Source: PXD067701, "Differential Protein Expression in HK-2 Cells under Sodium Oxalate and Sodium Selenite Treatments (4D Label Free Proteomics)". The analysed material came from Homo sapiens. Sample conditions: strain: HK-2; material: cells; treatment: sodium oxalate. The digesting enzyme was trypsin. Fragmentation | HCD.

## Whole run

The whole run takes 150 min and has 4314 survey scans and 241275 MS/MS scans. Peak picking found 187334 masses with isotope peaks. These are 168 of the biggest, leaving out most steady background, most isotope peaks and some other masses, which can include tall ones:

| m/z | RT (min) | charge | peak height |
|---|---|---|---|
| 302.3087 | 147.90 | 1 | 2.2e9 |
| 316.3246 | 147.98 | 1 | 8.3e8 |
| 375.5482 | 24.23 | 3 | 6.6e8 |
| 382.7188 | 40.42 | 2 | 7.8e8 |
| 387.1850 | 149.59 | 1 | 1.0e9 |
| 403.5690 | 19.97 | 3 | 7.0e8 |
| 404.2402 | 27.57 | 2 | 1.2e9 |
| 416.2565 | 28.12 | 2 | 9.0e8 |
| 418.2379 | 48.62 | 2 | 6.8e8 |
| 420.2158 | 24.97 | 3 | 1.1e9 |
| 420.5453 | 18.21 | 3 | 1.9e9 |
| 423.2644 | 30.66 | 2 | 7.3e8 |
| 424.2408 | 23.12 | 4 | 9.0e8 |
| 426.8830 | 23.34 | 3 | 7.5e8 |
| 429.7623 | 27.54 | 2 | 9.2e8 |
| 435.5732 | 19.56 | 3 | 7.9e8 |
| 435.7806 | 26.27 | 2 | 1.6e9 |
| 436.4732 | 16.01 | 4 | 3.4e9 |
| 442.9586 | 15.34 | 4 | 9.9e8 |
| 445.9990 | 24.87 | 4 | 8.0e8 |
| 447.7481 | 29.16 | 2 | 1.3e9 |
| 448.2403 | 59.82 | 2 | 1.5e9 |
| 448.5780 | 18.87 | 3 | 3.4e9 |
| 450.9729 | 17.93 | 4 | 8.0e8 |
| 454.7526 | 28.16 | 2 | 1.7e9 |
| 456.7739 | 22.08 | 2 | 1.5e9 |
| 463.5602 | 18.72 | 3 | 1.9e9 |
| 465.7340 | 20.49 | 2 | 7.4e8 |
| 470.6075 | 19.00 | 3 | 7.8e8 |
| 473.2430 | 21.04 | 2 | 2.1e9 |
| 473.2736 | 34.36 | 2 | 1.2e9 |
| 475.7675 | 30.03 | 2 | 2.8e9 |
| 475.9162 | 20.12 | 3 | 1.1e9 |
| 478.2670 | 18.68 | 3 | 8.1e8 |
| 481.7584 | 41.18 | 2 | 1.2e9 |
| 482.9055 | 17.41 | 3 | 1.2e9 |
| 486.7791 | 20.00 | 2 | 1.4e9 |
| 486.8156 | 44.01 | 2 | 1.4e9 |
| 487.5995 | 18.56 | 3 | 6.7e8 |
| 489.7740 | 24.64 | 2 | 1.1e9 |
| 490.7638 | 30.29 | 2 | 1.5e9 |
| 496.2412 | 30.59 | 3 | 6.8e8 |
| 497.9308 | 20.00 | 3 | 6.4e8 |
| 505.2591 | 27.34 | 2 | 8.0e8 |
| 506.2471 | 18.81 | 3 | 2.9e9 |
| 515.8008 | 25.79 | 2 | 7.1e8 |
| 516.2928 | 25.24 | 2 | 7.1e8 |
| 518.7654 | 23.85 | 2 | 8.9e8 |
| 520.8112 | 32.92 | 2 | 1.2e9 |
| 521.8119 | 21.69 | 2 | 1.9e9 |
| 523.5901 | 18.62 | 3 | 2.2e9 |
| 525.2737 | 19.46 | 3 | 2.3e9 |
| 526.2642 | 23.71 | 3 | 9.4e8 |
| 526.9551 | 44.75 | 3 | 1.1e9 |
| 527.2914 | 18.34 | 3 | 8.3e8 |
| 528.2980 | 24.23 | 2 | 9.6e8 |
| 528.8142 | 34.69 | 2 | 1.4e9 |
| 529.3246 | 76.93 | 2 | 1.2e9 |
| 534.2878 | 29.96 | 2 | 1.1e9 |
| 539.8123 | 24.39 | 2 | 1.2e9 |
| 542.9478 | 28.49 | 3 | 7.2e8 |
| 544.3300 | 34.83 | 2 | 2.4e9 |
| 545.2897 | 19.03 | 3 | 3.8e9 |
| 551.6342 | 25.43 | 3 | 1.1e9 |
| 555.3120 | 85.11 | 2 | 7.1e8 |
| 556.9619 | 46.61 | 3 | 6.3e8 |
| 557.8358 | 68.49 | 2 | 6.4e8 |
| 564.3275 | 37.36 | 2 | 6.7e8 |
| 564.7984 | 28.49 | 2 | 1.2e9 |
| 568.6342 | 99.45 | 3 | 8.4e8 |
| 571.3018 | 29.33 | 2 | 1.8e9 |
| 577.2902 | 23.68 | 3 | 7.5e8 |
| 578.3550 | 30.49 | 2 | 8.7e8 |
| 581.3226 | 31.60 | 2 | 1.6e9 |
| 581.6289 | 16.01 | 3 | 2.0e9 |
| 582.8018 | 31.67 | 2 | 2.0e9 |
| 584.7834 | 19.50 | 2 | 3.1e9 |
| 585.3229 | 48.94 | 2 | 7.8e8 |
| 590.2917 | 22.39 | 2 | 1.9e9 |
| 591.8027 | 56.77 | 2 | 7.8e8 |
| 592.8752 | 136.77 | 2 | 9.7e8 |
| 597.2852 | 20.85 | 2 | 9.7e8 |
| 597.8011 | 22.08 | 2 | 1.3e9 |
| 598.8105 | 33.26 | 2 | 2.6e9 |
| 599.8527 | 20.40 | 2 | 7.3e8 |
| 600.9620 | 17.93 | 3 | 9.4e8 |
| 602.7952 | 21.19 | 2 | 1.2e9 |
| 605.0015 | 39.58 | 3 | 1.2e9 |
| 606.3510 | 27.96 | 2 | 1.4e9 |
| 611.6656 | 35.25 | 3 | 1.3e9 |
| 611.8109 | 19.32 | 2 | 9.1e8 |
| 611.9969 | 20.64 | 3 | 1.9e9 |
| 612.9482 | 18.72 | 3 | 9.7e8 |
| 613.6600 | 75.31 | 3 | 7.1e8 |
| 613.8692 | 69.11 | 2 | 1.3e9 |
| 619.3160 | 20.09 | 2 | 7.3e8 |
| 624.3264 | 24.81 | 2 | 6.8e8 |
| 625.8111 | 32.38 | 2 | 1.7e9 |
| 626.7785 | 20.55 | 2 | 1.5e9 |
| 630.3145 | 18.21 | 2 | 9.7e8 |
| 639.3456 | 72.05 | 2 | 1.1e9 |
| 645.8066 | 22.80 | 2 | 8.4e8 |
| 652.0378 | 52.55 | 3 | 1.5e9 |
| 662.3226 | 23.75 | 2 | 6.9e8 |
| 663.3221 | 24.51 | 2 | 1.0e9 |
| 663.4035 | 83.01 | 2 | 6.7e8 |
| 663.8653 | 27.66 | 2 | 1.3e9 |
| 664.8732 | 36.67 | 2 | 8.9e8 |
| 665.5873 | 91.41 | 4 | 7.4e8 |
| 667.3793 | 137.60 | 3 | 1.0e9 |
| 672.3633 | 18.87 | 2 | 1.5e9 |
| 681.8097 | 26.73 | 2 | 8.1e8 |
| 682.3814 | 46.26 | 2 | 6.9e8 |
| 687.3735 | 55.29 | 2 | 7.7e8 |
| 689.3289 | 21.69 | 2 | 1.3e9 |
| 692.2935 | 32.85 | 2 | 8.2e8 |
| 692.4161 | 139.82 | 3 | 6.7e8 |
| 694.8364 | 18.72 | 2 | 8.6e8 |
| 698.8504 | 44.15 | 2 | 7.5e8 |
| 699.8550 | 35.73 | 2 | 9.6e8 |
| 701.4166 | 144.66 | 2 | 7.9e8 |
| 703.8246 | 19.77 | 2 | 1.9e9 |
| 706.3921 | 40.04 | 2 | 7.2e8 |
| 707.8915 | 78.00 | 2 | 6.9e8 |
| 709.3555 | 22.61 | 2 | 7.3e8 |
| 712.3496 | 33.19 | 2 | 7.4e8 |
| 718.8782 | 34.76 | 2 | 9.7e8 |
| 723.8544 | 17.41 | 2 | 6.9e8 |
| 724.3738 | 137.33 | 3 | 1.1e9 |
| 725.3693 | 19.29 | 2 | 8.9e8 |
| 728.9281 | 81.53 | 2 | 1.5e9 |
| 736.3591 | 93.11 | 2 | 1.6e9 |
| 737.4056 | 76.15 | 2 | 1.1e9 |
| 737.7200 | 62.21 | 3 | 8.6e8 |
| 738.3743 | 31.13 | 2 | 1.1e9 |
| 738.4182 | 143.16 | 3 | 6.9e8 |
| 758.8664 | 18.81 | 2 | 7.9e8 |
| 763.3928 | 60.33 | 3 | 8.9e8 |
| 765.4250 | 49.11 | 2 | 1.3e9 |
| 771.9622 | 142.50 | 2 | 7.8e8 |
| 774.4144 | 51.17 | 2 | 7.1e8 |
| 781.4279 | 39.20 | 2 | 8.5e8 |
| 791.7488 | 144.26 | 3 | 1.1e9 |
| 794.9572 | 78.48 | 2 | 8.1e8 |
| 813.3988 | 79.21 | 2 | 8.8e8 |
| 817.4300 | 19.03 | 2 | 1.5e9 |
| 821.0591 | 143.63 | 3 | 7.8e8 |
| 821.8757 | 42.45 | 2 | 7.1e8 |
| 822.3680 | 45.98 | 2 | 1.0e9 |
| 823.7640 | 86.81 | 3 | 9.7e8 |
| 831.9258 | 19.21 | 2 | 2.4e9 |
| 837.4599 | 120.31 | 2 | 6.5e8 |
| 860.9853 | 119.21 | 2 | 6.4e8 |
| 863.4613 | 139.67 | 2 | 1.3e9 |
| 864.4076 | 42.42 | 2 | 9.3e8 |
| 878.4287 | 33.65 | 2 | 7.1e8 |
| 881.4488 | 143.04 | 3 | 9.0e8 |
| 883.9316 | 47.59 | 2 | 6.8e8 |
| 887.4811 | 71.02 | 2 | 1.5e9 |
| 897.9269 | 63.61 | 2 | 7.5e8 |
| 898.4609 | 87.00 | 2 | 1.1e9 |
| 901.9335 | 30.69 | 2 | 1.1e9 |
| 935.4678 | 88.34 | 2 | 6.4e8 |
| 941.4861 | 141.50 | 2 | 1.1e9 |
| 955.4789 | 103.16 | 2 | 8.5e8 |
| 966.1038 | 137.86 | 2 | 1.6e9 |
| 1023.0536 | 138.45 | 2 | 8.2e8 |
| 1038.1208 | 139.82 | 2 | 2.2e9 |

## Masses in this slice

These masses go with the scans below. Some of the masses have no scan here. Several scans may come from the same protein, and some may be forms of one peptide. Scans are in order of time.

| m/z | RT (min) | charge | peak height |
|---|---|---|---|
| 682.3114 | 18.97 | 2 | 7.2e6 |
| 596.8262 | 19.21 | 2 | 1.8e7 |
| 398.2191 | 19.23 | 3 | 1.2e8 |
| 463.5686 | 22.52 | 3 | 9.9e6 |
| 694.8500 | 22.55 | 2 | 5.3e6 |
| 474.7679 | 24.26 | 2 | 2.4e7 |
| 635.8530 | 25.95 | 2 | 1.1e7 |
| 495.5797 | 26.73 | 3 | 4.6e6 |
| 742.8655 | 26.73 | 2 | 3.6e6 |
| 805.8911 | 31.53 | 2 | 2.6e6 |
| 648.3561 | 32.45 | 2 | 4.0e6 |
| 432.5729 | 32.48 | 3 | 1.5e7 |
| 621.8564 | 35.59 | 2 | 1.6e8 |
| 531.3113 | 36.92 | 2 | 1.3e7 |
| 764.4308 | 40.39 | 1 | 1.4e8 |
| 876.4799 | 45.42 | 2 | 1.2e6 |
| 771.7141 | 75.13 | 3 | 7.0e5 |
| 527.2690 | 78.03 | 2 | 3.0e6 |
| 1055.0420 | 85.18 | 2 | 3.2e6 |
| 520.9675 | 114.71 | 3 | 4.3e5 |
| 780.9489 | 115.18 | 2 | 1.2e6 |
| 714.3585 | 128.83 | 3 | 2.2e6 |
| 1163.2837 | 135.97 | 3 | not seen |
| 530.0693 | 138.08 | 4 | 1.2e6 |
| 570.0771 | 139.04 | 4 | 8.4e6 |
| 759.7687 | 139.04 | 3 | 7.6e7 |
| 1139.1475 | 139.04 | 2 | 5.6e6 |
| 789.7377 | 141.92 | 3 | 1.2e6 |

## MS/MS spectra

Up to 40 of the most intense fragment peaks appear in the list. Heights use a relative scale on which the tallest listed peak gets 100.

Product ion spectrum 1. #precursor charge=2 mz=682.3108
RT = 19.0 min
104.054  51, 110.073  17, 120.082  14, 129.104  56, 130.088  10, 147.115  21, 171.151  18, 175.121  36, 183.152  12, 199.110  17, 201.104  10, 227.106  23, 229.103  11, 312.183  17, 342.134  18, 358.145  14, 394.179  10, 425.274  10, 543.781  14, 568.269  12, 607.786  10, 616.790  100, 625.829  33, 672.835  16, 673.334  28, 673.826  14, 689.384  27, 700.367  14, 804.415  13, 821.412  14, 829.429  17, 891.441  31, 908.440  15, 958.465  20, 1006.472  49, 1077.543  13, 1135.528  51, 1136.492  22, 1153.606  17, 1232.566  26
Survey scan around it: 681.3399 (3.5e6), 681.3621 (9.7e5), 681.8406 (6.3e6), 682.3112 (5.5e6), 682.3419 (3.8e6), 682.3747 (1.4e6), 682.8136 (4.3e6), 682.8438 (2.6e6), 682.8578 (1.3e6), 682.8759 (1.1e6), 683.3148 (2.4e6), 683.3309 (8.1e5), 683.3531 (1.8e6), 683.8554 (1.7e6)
Annotated peaks: {"104.054": "immonium M", "110.073": "immonium H", "175.121": "y1", "199.110": "int. PE-CO", "201.104": "a2", "227.106": "int. PE", "229.103": "b2", "312.183": "y2", "342.134": "int. PED", "358.145": "b3", "425.274": "y3", "568.269": "y9(2+)", "607.786": "y10-H2O(2+)", "616.790": "y10(2+)", "689.384": "y5", "804.415": "y6", "891.441": "y7", "1006.472": "y8", "1135.528": "y9", "1232.566": "y10"}
Top candidate: MPEDSDTYLHR, probability 99%
Source protein: Spliceosome RNA helicase DDX39B (DDX39B, Q13838) (or a close relative)

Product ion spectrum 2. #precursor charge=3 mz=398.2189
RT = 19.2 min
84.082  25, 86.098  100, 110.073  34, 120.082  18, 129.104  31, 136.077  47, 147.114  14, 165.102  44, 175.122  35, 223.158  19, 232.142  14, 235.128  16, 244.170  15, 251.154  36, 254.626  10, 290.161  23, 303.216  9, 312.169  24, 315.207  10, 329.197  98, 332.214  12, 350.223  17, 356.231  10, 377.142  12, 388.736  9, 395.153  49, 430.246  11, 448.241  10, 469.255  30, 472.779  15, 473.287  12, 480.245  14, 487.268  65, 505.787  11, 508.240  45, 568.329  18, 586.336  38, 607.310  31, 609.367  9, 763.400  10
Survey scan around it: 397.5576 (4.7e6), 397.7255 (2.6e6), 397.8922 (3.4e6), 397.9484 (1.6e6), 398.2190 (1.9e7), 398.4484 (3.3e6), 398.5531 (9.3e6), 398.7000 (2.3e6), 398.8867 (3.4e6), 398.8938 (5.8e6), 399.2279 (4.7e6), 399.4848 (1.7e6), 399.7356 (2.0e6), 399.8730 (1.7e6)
Annotated peaks: {"86.098": "immonium L/I", "110.073": "immonium H", "165.102": "y3(2+)", "175.122": "y1", "223.158": "int. HI-CO", "232.142": "y2", "251.154": "int. HI", "254.626": "b4(2+)", "312.169": "y3-NH3", "329.197": "y3", "350.223": "int. HIV", "377.142": "b3-H2O", "395.153": "b3", "430.246": "y4", "469.255": "y5-H2O", "480.245": "a4", "487.268": "y5", "508.240": "b4", "568.329": "y6-H2O", "586.336": "y6", "607.310": "b5", "763.400": "b7"}
Top candidate: C(+57.02)PHIVVGTPGR, probability 99%
Source protein: Spliceosome RNA helicase DDX39B (DDX39B, Q13838)

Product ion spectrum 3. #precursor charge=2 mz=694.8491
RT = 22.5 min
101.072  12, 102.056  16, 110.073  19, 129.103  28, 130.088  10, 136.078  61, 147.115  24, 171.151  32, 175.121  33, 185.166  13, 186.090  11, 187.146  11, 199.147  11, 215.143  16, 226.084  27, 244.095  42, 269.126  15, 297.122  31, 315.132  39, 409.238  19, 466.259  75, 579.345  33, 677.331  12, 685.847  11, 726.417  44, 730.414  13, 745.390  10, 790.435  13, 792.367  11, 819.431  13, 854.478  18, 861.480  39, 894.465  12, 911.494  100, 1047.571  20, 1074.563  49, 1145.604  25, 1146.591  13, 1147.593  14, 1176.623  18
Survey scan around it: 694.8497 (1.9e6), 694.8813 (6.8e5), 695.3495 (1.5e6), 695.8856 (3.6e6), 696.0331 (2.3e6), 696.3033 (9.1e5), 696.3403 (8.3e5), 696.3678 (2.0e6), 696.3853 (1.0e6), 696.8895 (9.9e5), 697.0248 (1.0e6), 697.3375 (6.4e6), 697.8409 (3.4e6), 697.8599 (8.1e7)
Annotated peaks: {"101.072": "immonium Q", "102.056": "a1", "110.073": "immonium H", "136.078": "immonium Y", "175.121": "y1", "186.090": "int. NA", "226.084": "b2-H2O", "244.095": "b2", "297.122": "b3-H2O", "315.132": "b3", "409.238": "y3", "466.259": "y4", "579.345": "y5", "685.847": "precursor-H2O(2+)", "726.417": "y6", "854.478": "y7", "894.465": "y8-NH3", "911.494": "y8", "1074.563": "y9", "1145.604": "y10"}
Top candidate: ENAYGQFIGPHR, probability 99%
Source protein: Thioredoxin reductase 1, cytoplasmic (TXNRD1, Q16881)

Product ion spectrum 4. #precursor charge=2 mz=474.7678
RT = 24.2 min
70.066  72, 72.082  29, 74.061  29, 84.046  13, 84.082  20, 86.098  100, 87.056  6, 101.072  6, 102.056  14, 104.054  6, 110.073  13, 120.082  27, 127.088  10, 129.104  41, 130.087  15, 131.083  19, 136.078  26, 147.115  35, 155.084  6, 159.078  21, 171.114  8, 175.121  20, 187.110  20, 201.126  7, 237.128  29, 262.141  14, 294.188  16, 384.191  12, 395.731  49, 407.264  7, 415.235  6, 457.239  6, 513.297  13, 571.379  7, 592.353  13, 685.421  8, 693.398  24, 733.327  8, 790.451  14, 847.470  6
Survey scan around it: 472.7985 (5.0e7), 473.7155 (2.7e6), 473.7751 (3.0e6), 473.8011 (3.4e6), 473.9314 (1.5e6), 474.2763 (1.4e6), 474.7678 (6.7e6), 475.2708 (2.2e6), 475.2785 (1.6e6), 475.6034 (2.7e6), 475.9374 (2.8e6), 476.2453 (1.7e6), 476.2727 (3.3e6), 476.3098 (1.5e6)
Annotated peaks: {"70.066": "immonium P", "74.061": "a1", "84.082": "immonium K-NH3", "86.098": "immonium L/I", "87.056": "immonium N", "120.082": "immonium F", "127.088": "int. GP-CO", "129.104": "y1-H2O", "130.087": "y1-NH3", "131.083": "a2", "147.115": "y1", "155.084": "int. GP", "159.078": "b2", "294.188": "y2", "384.191": "int. PTNA", "395.731": "y7(2+)", "407.264": "y3", "415.235": "y8-H2O(2+)", "592.353": "y5", "693.398": "y6", "790.451": "y7", "847.470": "y8"}
Top candidate: TGPTNAIFK, probability 99%
Source protein: Poly(rC)-binding protein 1 (PCBP1, Q15365)

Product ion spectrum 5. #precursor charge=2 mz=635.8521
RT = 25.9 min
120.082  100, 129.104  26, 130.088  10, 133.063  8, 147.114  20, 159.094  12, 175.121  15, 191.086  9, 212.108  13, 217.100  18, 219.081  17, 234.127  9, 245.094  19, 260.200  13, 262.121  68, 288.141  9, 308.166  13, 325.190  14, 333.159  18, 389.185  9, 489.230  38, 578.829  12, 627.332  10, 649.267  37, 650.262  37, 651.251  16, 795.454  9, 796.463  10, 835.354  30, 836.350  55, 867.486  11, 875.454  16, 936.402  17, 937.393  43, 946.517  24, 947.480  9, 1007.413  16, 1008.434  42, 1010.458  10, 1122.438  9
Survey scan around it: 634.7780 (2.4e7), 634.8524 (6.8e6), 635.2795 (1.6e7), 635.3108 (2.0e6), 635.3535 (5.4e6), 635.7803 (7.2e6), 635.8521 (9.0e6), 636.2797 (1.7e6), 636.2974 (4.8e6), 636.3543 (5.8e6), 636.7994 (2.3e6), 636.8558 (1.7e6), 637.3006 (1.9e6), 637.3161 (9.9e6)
Annotated peaks: {"129.104": "y1-H2O", "130.088": "y1-NH3", "147.114": "y1", "212.108": "b2", "260.200": "y2", "308.166": "b3-NH3", "325.190": "b3", "578.829": "y10(2+)", "627.332": "precursor-NH3(2+)", "946.517": "y8"}
Top candidate: NPLASHDYILK, probability 99%
Source protein: Endoplasmic reticulum-Golgi intermediate compartment protein 1 (ERGIC1, Q969X5)

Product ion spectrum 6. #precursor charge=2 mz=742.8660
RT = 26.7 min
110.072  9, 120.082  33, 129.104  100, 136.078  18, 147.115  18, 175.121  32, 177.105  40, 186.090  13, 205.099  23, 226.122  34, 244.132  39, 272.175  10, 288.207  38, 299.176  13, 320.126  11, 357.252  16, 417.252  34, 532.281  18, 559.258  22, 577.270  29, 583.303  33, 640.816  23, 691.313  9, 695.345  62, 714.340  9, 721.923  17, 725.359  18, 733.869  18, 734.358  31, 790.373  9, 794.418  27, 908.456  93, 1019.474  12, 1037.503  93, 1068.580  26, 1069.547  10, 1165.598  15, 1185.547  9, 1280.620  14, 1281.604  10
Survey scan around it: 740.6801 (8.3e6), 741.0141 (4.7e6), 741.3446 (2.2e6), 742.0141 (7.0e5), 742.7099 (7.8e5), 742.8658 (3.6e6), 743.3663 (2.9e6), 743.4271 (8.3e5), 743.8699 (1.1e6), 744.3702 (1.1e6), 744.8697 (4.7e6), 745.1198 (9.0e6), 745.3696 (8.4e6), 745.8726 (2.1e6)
Annotated peaks: {"120.082": "immonium F", "136.078": "immonium Y", "175.121": "y1", "177.105": "a2", "205.099": "b2", "244.132": "int. DK", "288.207": "y2", "320.126": "b3", "417.252": "y3", "532.281": "y4", "559.258": "b5-H2O", "577.270": "b5", "583.303": "y9(2+)", "640.816": "y10(2+)", "691.313": "b6", "695.345": "y5", "734.358": "precursor-NH3(2+)", "790.373": "b7", "794.418": "y6", "908.456": "y7", "1037.503": "y8", "1165.598": "y9", "1280.620": "y10"}
Top candidate: GFDKENVYDELR, probability 99%
Source protein: SWI/SNF-related matrix-associated actin-dependent regulator of chromatin subfamily A member 5 (SMARCA5, O60264)

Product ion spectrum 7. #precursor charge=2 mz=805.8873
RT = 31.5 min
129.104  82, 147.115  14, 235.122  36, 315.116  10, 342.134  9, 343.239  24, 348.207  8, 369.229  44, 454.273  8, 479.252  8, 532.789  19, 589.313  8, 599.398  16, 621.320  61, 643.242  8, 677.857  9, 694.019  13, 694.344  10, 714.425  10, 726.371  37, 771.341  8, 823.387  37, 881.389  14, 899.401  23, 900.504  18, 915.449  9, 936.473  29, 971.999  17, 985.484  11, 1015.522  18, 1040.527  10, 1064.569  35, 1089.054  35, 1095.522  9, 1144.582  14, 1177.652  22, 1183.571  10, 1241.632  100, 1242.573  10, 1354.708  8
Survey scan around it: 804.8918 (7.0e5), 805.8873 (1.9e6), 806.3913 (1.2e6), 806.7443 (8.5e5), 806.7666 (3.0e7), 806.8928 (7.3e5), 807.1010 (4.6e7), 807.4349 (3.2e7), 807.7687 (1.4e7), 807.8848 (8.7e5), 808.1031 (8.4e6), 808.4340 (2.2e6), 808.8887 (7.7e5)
Annotated peaks: {"315.116": "b3", "369.229": "y3", "1183.571": "y11"}
Top candidate: C(+57.02)PGLSGEDTIPDPPR, probability 55% / KIGC(+57.02)GNVC(+57.02)ENSPFK picked at isotope +1, probability 5%
Source protein: Leucine-rich repeat neuronal protein 4 (LRRN4, Q8WUT4), if the peptide is right

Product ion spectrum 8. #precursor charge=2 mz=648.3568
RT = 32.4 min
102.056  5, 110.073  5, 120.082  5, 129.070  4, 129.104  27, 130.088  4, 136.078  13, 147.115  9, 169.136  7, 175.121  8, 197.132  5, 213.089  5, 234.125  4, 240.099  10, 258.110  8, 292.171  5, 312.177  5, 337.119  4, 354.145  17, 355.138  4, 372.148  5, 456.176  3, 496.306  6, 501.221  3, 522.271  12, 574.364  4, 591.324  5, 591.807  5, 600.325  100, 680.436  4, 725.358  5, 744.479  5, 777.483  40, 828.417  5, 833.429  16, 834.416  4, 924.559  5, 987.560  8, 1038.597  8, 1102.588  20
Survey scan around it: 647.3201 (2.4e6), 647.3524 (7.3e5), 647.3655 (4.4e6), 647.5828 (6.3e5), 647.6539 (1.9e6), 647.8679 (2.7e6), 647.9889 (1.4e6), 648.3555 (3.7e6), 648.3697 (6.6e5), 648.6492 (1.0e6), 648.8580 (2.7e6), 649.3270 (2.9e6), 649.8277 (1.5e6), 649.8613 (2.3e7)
Annotated peaks: {"102.056": "a1", "110.073": "immonium H", "120.082": "immonium F", "175.121": "y1", "240.099": "b2-H2O", "258.110": "b2", "312.177": "y2", "354.145": "b3-H2O", "372.148": "b3", "496.306": "y4", "501.221": "b4-H2O", "680.436": "y6", "777.483": "y7", "924.559": "y8", "1038.597": "y9"}
Top candidate: EQNFPAIAIHR, probability 99%
Source protein: Spliceosome RNA helicase DDX39B (DDX39B, Q13838) (or a close relative)

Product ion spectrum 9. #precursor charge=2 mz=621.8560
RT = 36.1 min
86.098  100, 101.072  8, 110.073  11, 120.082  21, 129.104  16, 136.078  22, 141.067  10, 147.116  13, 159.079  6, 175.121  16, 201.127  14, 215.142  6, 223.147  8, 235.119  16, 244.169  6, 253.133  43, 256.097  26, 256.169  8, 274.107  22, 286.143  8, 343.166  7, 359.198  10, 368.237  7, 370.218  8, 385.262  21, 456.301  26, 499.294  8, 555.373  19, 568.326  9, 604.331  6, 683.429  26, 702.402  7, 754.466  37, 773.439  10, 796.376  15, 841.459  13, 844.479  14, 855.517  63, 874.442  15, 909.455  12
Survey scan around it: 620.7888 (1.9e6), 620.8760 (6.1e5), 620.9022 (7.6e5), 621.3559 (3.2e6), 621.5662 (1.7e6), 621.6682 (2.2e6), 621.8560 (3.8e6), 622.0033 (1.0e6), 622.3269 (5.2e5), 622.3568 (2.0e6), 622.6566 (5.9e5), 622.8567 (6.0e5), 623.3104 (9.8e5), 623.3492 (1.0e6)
Annotated peaks: -
Top candidate: unknown

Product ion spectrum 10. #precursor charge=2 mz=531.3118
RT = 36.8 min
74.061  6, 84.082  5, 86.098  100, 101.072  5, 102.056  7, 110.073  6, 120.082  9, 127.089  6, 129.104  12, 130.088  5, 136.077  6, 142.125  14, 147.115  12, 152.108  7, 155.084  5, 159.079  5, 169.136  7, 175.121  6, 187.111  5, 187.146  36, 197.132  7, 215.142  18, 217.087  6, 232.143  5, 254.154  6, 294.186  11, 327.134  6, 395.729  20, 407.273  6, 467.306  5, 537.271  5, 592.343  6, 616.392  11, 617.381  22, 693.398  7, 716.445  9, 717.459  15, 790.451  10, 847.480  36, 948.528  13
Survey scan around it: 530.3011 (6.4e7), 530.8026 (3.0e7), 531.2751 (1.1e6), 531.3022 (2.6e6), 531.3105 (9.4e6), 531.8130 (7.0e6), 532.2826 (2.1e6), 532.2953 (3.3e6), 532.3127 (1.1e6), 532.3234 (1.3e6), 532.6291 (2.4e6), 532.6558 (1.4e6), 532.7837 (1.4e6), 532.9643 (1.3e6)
Against scan 4, this peptide measures about 113.09 Da heavier. Recurring here: that scan's y1, y2, y3, y5, y6, y7, y7(2+) and y8.
Annotated peaks: {"74.061": "immonium T", "84.082": "immonium K-NH3", "86.098": "immonium L/I", "120.082": "immonium F", "127.089": "int. GP-CO", "129.104": "y1-H2O", "130.088": "y1-NH3", "147.115": "y1", "155.084": "int. GP", "159.079": "int. TG", "187.146": "a2", "197.132": "b2-H2O", "215.142": "b2", "254.154": "b3-H2O", "294.186": "y2", "395.729": "y7(2+)", "407.273": "y3", "592.343": "y5", "693.398": "y6", "790.451": "y7", "847.480": "y8", "948.528": "y9"}
Top candidate: LTGPTNAIFK, probability 99%
Source protein: Poly(rC)-binding protein 1 (PCBP1, Q15365)

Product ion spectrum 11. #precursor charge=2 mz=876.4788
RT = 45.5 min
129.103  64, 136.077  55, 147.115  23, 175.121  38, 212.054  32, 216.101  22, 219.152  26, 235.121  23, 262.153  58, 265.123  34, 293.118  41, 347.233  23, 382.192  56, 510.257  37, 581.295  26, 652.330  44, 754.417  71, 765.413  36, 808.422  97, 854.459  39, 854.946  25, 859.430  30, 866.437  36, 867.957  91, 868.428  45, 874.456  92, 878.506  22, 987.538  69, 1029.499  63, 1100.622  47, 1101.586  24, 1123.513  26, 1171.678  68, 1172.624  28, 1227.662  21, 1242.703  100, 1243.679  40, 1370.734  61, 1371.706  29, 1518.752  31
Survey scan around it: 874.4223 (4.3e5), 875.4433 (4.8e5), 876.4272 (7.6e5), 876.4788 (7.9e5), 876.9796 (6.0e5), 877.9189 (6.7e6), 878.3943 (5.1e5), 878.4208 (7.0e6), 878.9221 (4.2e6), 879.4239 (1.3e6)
Annotated peaks: {"175.121": "y1", "262.153": "y2", "382.192": "b3", "510.257": "b4", "581.295": "b5", "652.330": "b6", "754.417": "y14(2+)", "765.413": "b7", "867.957": "precursor-NH3(2+)", "874.456": "y8", "878.506": "b8", "987.538": "y9", "1100.622": "y10", "1171.678": "y11", "1242.703": "y12", "1370.734": "y13"}
Top candidate: LMHQAALLGQALQDSR, probability 99%
Source protein: Thioredoxin reductase 1, cytoplasmic (TXNRD1, Q16881)

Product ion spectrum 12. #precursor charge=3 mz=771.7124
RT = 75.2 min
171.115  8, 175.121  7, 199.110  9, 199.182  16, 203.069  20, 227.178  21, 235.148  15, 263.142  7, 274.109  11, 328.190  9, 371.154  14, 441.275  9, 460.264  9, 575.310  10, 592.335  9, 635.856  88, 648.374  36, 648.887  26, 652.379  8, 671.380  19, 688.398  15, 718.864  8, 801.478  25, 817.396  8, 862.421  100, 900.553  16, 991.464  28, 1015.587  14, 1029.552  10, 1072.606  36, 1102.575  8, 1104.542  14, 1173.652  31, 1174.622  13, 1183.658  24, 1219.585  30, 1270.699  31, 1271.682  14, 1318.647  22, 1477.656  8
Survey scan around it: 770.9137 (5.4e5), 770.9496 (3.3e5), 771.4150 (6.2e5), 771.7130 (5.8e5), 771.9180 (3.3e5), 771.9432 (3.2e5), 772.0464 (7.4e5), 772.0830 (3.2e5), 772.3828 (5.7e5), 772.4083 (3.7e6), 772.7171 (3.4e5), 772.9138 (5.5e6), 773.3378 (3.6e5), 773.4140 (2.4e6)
Annotated peaks: {"235.148": "a2", "263.142": "b2", "1219.585": "b11-H2O", "1477.656": "y14"}
Top candidate: YVETMLVADQSMAEFHGSGLK, probability 60% / LSVC(+57.02)SC(+57.02)RTSSGMRSQWPSAR, probability 10%
Source protein: A disintegrin and metalloproteinase with thrombospondin motifs 1 (ADAMTS1, Q9UHI8), if the peptide is right

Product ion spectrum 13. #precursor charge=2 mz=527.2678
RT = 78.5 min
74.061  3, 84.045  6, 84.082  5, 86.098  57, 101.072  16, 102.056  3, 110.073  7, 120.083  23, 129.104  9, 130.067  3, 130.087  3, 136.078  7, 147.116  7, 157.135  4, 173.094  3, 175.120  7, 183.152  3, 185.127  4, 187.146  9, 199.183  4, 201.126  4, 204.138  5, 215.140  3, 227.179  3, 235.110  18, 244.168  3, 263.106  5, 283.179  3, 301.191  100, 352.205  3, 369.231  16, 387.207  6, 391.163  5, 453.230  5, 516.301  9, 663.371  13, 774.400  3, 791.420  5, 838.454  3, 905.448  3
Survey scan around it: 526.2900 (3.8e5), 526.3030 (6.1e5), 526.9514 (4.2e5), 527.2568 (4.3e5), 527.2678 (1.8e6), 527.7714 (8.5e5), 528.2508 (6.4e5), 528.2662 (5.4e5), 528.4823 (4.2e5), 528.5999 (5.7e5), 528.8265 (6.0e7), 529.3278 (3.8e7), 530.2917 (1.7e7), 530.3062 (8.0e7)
Annotated peaks: {"84.045": "immonium Q-NH3", "101.072": "immonium Q", "120.083": "immonium F", "175.120": "y1", "235.110": "a2", "263.106": "b2", "352.205": "y3-NH3", "369.231": "y3", "391.163": "b3", "516.301": "y4", "663.371": "y5", "774.400": "y6-NH3", "791.420": "y6"}
Top candidate: DFQFFPPR, probability 99%
Source protein: SWI/SNF-related matrix-associated actin-dependent regulator of chromatin subfamily A member 5 (SMARCA5, O60264) (or a close relative)

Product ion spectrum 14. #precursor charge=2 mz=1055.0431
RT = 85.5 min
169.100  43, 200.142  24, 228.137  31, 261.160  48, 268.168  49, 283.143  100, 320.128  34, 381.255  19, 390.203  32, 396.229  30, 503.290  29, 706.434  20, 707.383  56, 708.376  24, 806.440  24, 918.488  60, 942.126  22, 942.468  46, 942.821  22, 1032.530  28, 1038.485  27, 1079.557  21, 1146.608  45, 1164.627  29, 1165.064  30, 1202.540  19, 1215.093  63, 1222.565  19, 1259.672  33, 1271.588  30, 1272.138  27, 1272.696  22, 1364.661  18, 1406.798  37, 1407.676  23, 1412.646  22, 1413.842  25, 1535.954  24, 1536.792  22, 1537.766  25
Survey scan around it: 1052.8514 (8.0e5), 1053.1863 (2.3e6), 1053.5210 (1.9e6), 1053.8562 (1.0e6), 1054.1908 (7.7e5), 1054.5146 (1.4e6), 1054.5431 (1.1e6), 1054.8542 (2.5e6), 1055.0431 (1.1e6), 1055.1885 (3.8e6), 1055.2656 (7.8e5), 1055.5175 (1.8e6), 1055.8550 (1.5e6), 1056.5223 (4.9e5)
Annotated peaks: {"200.142": "a2", "228.137": "b2", "1079.557": "y10", "1412.646": "b14-H2O", "1537.766": "y15"}
Top candidate: NIITEGNGTESLNSVITSMK picked at isotope +1, probability 25% / PYHKFM(+15.99)AFKSFADLPHR picked at isotope +1, probability 15% / NIITEGN(+0.98)GTESLNSVITSMK, probability 10%
Source protein: Remodeling and spacing factor 1 (RSF1, Q96T23), if the peptide is right

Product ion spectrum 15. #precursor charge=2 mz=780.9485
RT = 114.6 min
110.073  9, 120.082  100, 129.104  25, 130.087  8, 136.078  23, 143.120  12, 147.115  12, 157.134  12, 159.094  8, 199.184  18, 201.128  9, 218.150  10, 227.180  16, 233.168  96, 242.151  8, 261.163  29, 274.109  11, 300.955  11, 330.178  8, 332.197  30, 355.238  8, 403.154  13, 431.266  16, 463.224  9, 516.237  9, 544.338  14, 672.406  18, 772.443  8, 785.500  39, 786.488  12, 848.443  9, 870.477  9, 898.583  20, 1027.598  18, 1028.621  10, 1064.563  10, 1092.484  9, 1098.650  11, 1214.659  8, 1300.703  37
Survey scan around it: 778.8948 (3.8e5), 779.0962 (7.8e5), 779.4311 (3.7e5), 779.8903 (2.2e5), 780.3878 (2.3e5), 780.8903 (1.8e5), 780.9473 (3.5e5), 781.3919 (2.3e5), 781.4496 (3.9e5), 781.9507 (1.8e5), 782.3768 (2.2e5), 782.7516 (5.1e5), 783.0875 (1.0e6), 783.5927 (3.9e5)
Annotated peaks: {"120.082": "immonium F", "129.104": "y1-H2O", "130.087": "y1-NH3", "147.115": "y1", "201.128": "y2-NH3", "218.150": "y2", "233.168": "a2", "242.151": "int. IQ", "261.163": "b2", "330.178": "b3-H2O", "332.197": "y3", "355.238": "int. IIQ", "431.266": "y4", "463.224": "b4", "516.237": "b5-H2O", "544.338": "y5", "672.406": "y6", "772.443": "precursor-NH3(2+)", "785.500": "y7", "898.583": "y8", "1027.598": "y9", "1098.650": "y10", "1300.703": "y12"}
Top candidate: FLSDAEIIQLVNAK, probability 99%
Source protein: 3-hydroxy-3-methylglutaryl-coenzyme A reductase (HMGCR, P04035)

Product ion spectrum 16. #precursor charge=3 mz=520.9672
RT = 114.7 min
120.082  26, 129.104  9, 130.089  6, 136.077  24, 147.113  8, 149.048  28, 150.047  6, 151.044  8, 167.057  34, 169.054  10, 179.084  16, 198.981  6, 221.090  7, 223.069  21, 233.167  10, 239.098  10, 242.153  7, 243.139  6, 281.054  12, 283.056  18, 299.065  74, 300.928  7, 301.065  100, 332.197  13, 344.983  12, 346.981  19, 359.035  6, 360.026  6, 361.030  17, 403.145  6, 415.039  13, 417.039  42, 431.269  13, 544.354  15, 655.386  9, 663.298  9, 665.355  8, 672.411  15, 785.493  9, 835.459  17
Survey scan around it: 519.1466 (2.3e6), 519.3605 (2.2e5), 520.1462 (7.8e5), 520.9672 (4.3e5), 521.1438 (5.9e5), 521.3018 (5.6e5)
Same neutral mass as scan 15, in a different charge state and at about the same time. The peaks in common include scan 15's y1, y3, y4, y6 and y7.
Annotated peaks: {"120.082": "immonium F", "129.104": "y1-H2O", "130.089": "y1-NH3", "147.113": "y1", "233.167": "a2", "332.197": "y3", "431.269": "y4", "544.354": "y5", "655.386": "y6-NH3", "663.298": "b6", "672.411": "y6", "785.493": "y7"}
Top candidate: FLSDAEIIQLVNAK, probability 99%
Source protein: 3-hydroxy-3-methylglutaryl-coenzyme A reductase (HMGCR, P04035)

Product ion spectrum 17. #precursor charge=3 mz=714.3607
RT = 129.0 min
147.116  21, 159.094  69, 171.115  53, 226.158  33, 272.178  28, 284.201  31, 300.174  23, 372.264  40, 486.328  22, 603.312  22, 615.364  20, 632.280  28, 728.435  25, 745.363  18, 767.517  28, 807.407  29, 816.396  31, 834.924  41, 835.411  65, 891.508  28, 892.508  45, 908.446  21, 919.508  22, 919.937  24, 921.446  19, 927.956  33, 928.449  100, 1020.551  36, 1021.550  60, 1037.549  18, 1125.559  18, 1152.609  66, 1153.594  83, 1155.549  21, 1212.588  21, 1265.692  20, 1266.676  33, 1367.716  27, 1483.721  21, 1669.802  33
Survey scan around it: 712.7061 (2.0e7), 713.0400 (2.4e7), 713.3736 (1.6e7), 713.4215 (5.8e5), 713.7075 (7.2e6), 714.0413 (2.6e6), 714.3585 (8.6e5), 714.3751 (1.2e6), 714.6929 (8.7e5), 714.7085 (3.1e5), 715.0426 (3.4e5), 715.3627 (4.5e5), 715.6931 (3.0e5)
Annotated peaks: {"835.411": "y16(2+)", "919.937": "b18(2+)", "928.449": "b9", "1483.721": "y14", "1669.802": "y16"}
Top candidate: VESRGEGGREELGSNSPPQR, probability 60%
Source protein: Isoform 2 of Inactive dipeptidyl peptidase 10 (DPP10, Q8N608-2), if the peptide is right

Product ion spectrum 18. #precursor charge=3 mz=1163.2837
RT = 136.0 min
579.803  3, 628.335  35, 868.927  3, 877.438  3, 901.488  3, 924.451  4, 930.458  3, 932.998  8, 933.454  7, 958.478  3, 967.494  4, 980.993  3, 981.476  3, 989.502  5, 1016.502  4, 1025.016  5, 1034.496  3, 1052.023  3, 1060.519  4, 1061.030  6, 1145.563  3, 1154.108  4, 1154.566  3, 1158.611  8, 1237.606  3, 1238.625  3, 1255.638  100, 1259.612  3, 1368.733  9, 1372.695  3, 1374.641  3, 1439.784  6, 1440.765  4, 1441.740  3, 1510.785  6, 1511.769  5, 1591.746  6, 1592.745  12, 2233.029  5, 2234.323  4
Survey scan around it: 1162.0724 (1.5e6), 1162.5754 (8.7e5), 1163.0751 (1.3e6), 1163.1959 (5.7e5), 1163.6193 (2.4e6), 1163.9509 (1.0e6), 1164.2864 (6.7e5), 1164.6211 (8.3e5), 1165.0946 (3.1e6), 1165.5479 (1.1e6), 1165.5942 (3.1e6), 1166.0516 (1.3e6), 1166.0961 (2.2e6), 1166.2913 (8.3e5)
Annotated peaks: {"579.803": "y11(2+)", "628.335": "y12(2+)", "868.927": "b17(2+)", "924.451": "b18-NH3(2+)", "930.458": "b10", "980.993": "b19-NH3(2+)", "989.502": "b19(2+)", "1016.502": "b20-NH3(2+)", "1025.016": "b20(2+)", "1052.023": "b21-NH3(2+)", "1060.519": "b21(2+)", "1158.611": "y11", "1238.625": "y12-NH3", "1255.638": "y12", "1259.612": "b13", "1368.733": "y13", "1372.695": "b14", "1439.784": "y14", "1441.740": "b15-H2O", "1510.785": "y15"}
Top candidate: WGPGGPAGLHTLDLSYNQLAALPPC(+57.02)TGPALSSLR, probability 90%
Source protein: Leucine-rich repeat neuronal protein 4 (LRRN4, Q8WUT4)

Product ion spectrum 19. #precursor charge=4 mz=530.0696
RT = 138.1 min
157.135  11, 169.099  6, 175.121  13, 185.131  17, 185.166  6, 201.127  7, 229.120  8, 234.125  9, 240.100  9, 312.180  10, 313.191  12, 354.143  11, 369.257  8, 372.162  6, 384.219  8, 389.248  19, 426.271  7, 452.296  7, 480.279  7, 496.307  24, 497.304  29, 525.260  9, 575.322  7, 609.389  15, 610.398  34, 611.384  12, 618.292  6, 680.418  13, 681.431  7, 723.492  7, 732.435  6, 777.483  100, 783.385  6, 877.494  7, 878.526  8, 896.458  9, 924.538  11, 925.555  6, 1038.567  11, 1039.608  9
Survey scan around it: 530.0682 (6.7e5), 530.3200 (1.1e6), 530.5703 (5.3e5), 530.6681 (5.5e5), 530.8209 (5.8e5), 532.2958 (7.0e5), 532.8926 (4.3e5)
Compared with scan 8, the neutral mass is about 821.55 Da heavier. The peaks in common include scan 8's y1, y2, y4, y7 and y8.
Annotated peaks: {"157.135": "a2", "169.099": "int. PA", "175.121": "y1", "185.131": "b2", "201.127": "int. VE-CO", "229.120": "int. VE", "312.180": "y2", "313.191": "int. LAQ", "369.257": "b4", "389.248": "y7(2+)", "480.279": "b5-NH3", "496.307": "y4", "497.304": "b5", "575.322": "y10-NH3(2+)", "609.389": "y5", "610.398": "b6", "680.418": "y6", "723.492": "b7", "777.483": "y7", "924.538": "y8"}
Top candidate: IALAQLLVEQNFPAIAIHR, probability 99%
Source protein: Spliceosome RNA helicase DDX39B (DDX39B, Q13838)

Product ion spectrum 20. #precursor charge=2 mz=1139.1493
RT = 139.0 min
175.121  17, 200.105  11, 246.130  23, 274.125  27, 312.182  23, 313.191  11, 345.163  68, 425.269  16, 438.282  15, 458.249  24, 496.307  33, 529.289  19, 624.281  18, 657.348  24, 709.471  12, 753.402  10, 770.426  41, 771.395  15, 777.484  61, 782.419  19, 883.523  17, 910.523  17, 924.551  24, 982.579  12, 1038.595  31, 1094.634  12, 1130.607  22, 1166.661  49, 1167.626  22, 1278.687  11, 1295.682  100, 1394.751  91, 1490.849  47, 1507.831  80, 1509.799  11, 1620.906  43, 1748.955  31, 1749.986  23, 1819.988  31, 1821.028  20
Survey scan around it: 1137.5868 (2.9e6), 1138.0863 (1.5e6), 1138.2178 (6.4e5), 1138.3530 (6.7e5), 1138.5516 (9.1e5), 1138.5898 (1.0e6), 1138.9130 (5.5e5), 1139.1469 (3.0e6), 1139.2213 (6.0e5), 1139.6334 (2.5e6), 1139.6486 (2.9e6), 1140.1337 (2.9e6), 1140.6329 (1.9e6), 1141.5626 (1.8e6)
Against scan 19, this peptide measures about 160.03 Da heavier. The peaks in common include that scan's y1, y2, y4, y7 and y8. Shifted by that mass: scan 19's b2 to 345.163 (b3 here), b4 to 529.289 (b5 here), b5 to 657.348 (b6 here), b6 to 770.426 (b7 here), b7 to 883.523 (b8 here).
Annotated peaks: {"175.121": "y1", "200.105": "int. AQ", "246.130": "a2", "274.125": "b2", "312.182": "y2", "313.191": "int. LAQ", "345.163": "b3", "425.269": "y3", "458.249": "b4", "496.307": "y4", "529.289": "b5", "657.348": "b6", "753.402": "b7-NH3", "770.426": "b7", "777.484": "y7", "883.523": "b8", "910.523": "y16(2+)", "924.551": "y8", "982.579": "b9", "1038.595": "y9", "1130.607": "precursor-NH3(2+)", "1166.661": "y10", "1278.687": "y11-NH3", "1295.682": "y11", "1394.751": "y12", "1490.849": "y13-NH3", "1507.831": "y13", "1620.906": "y14", "1748.955": "y15", "1819.988": "y16"}
Top candidate: C(+57.02)IALAQLLVEQNFPAIAIHR, probability 99%
Source protein: Spliceosome RNA helicase DDX39B (DDX39B, Q13838)

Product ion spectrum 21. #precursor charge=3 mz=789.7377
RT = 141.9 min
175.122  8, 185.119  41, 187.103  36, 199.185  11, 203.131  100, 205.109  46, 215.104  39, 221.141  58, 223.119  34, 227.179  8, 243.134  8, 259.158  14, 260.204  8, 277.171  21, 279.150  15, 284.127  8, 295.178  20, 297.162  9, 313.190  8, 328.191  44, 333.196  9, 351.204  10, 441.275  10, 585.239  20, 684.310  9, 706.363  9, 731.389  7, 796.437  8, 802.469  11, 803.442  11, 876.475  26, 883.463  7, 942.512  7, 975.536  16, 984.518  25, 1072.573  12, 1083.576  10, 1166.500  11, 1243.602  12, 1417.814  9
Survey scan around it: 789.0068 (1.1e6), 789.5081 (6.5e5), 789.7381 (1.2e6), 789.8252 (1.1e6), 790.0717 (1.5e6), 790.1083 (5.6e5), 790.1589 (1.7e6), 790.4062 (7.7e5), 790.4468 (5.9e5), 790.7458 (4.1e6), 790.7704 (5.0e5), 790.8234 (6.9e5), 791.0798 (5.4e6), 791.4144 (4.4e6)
Annotated peaks: {"215.104": "b2", "260.204": "y2", "284.127": "int. PGE", "328.191": "b3", "441.275": "b4", "585.239": "int. PGEWD", "796.437": "y6", "883.463": "y7", "984.518": "y8", "1083.576": "y9", "1243.602": "y10"}
Top candidate: DVLLPGEWDVC(+57.02)VTSYEMLIK, probability 90%
Source protein: SWI/SNF-related matrix-associated actin-dependent regulator of chromatin subfamily A member 5 (SMARCA5, O60264)

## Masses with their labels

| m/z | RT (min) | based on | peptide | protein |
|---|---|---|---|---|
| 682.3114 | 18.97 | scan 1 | MPEDSDTYLHR | DDX39B (or a close relative) |
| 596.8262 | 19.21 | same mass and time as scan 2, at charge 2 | C(+57.02)PHIVVGTPGR | DDX39B |
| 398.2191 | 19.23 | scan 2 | C(+57.02)PHIVVGTPGR | DDX39B |
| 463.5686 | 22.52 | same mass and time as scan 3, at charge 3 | ENAYGQFIGPHR | TXNRD1 |
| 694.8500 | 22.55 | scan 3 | ENAYGQFIGPHR | TXNRD1 |
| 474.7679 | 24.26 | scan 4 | TGPTNAIFK | PCBP1 |
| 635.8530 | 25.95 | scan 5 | NPLASHDYILK | ERGIC1 |
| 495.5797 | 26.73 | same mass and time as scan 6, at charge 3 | GFDKENVYDELR | SMARCA5 |
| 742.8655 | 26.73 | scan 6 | GFDKENVYDELR | SMARCA5 |
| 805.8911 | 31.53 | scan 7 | C(+57.02)PGLSGEDTIPDPPR (uncertain) | LRRN4, if the peptide is right |
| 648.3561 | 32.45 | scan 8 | EQNFPAIAIHR | DDX39B (or a close relative) |
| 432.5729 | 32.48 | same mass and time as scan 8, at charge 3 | EQNFPAIAIHR | DDX39B (or a close relative) |
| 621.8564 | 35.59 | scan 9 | unknown | - |
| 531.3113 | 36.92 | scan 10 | LTGPTNAIFK | PCBP1 |
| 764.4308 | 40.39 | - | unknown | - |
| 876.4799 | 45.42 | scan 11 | LMHQAALLGQALQDSR | TXNRD1 |
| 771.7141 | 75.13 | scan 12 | YVETMLVADQSMAEFHGSGLK (uncertain) | ADAMTS1, if the peptide is right |
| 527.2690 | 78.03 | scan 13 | DFQFFPPR | SMARCA5 (or a close relative) |
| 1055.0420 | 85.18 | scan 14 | NIITEGNGTESLNSVITSMK picked at isotope +1 (only a guess) | RSF1, if the peptide is right |
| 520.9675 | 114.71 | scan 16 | FLSDAEIIQLVNAK | HMGCR |
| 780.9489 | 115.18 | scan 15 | FLSDAEIIQLVNAK | HMGCR |
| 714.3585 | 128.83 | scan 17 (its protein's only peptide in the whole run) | VESRGEGGREELGSNSPPQR (uncertain) | DPP10, if the peptide is right (rests on one peptide) |
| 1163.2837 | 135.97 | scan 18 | WGPGGPAGLHTLDLSYNQLAALPPC(+57.02)TGPALSSLR | LRRN4 |
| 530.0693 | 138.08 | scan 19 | IALAQLLVEQNFPAIAIHR | DDX39B |
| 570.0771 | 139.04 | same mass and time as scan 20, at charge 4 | C(+57.02)IALAQLLVEQNFPAIAIHR | DDX39B |
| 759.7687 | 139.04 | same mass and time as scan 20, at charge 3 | C(+57.02)IALAQLLVEQNFPAIAIHR | DDX39B |
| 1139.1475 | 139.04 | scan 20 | C(+57.02)IALAQLLVEQNFPAIAIHR | DDX39B |
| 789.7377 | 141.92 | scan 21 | DVLLPGEWDVC(+57.02)VTSYEMLIK | SMARCA5 |

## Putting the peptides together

- Scans 1, 2, 8, 19 and 20: 5 peptides of Spliceosome RNA helicase DDX39B (DDX39B, Q13838). These scans cover residues 165-175, 300-319 and 364-374 of its 428 residues. 2 of the peptides could also come from a close relative.
- Scans 3 and 11: 2 peptides of Thioredoxin reductase 1, cytoplasmic (TXNRD1, Q16881). These scans cover residues 219-234 and 278-289 of its 649 residues.
- Scans 4 and 10: 2 peptides of Poly(rC)-binding protein 1 (PCBP1, Q15365). These scans cover residues 61-70 of its 356 residues.
- Scans 6, 13 and 21: 3 peptides of SWI/SNF-related matrix-associated actin-dependent regulator of chromatin subfamily A member 5 (SMARCA5, O60264). These scans cover residues 273-292, 773-780 and 963-974 of its 1052 residues. 1 of the peptides could also come from a close relative.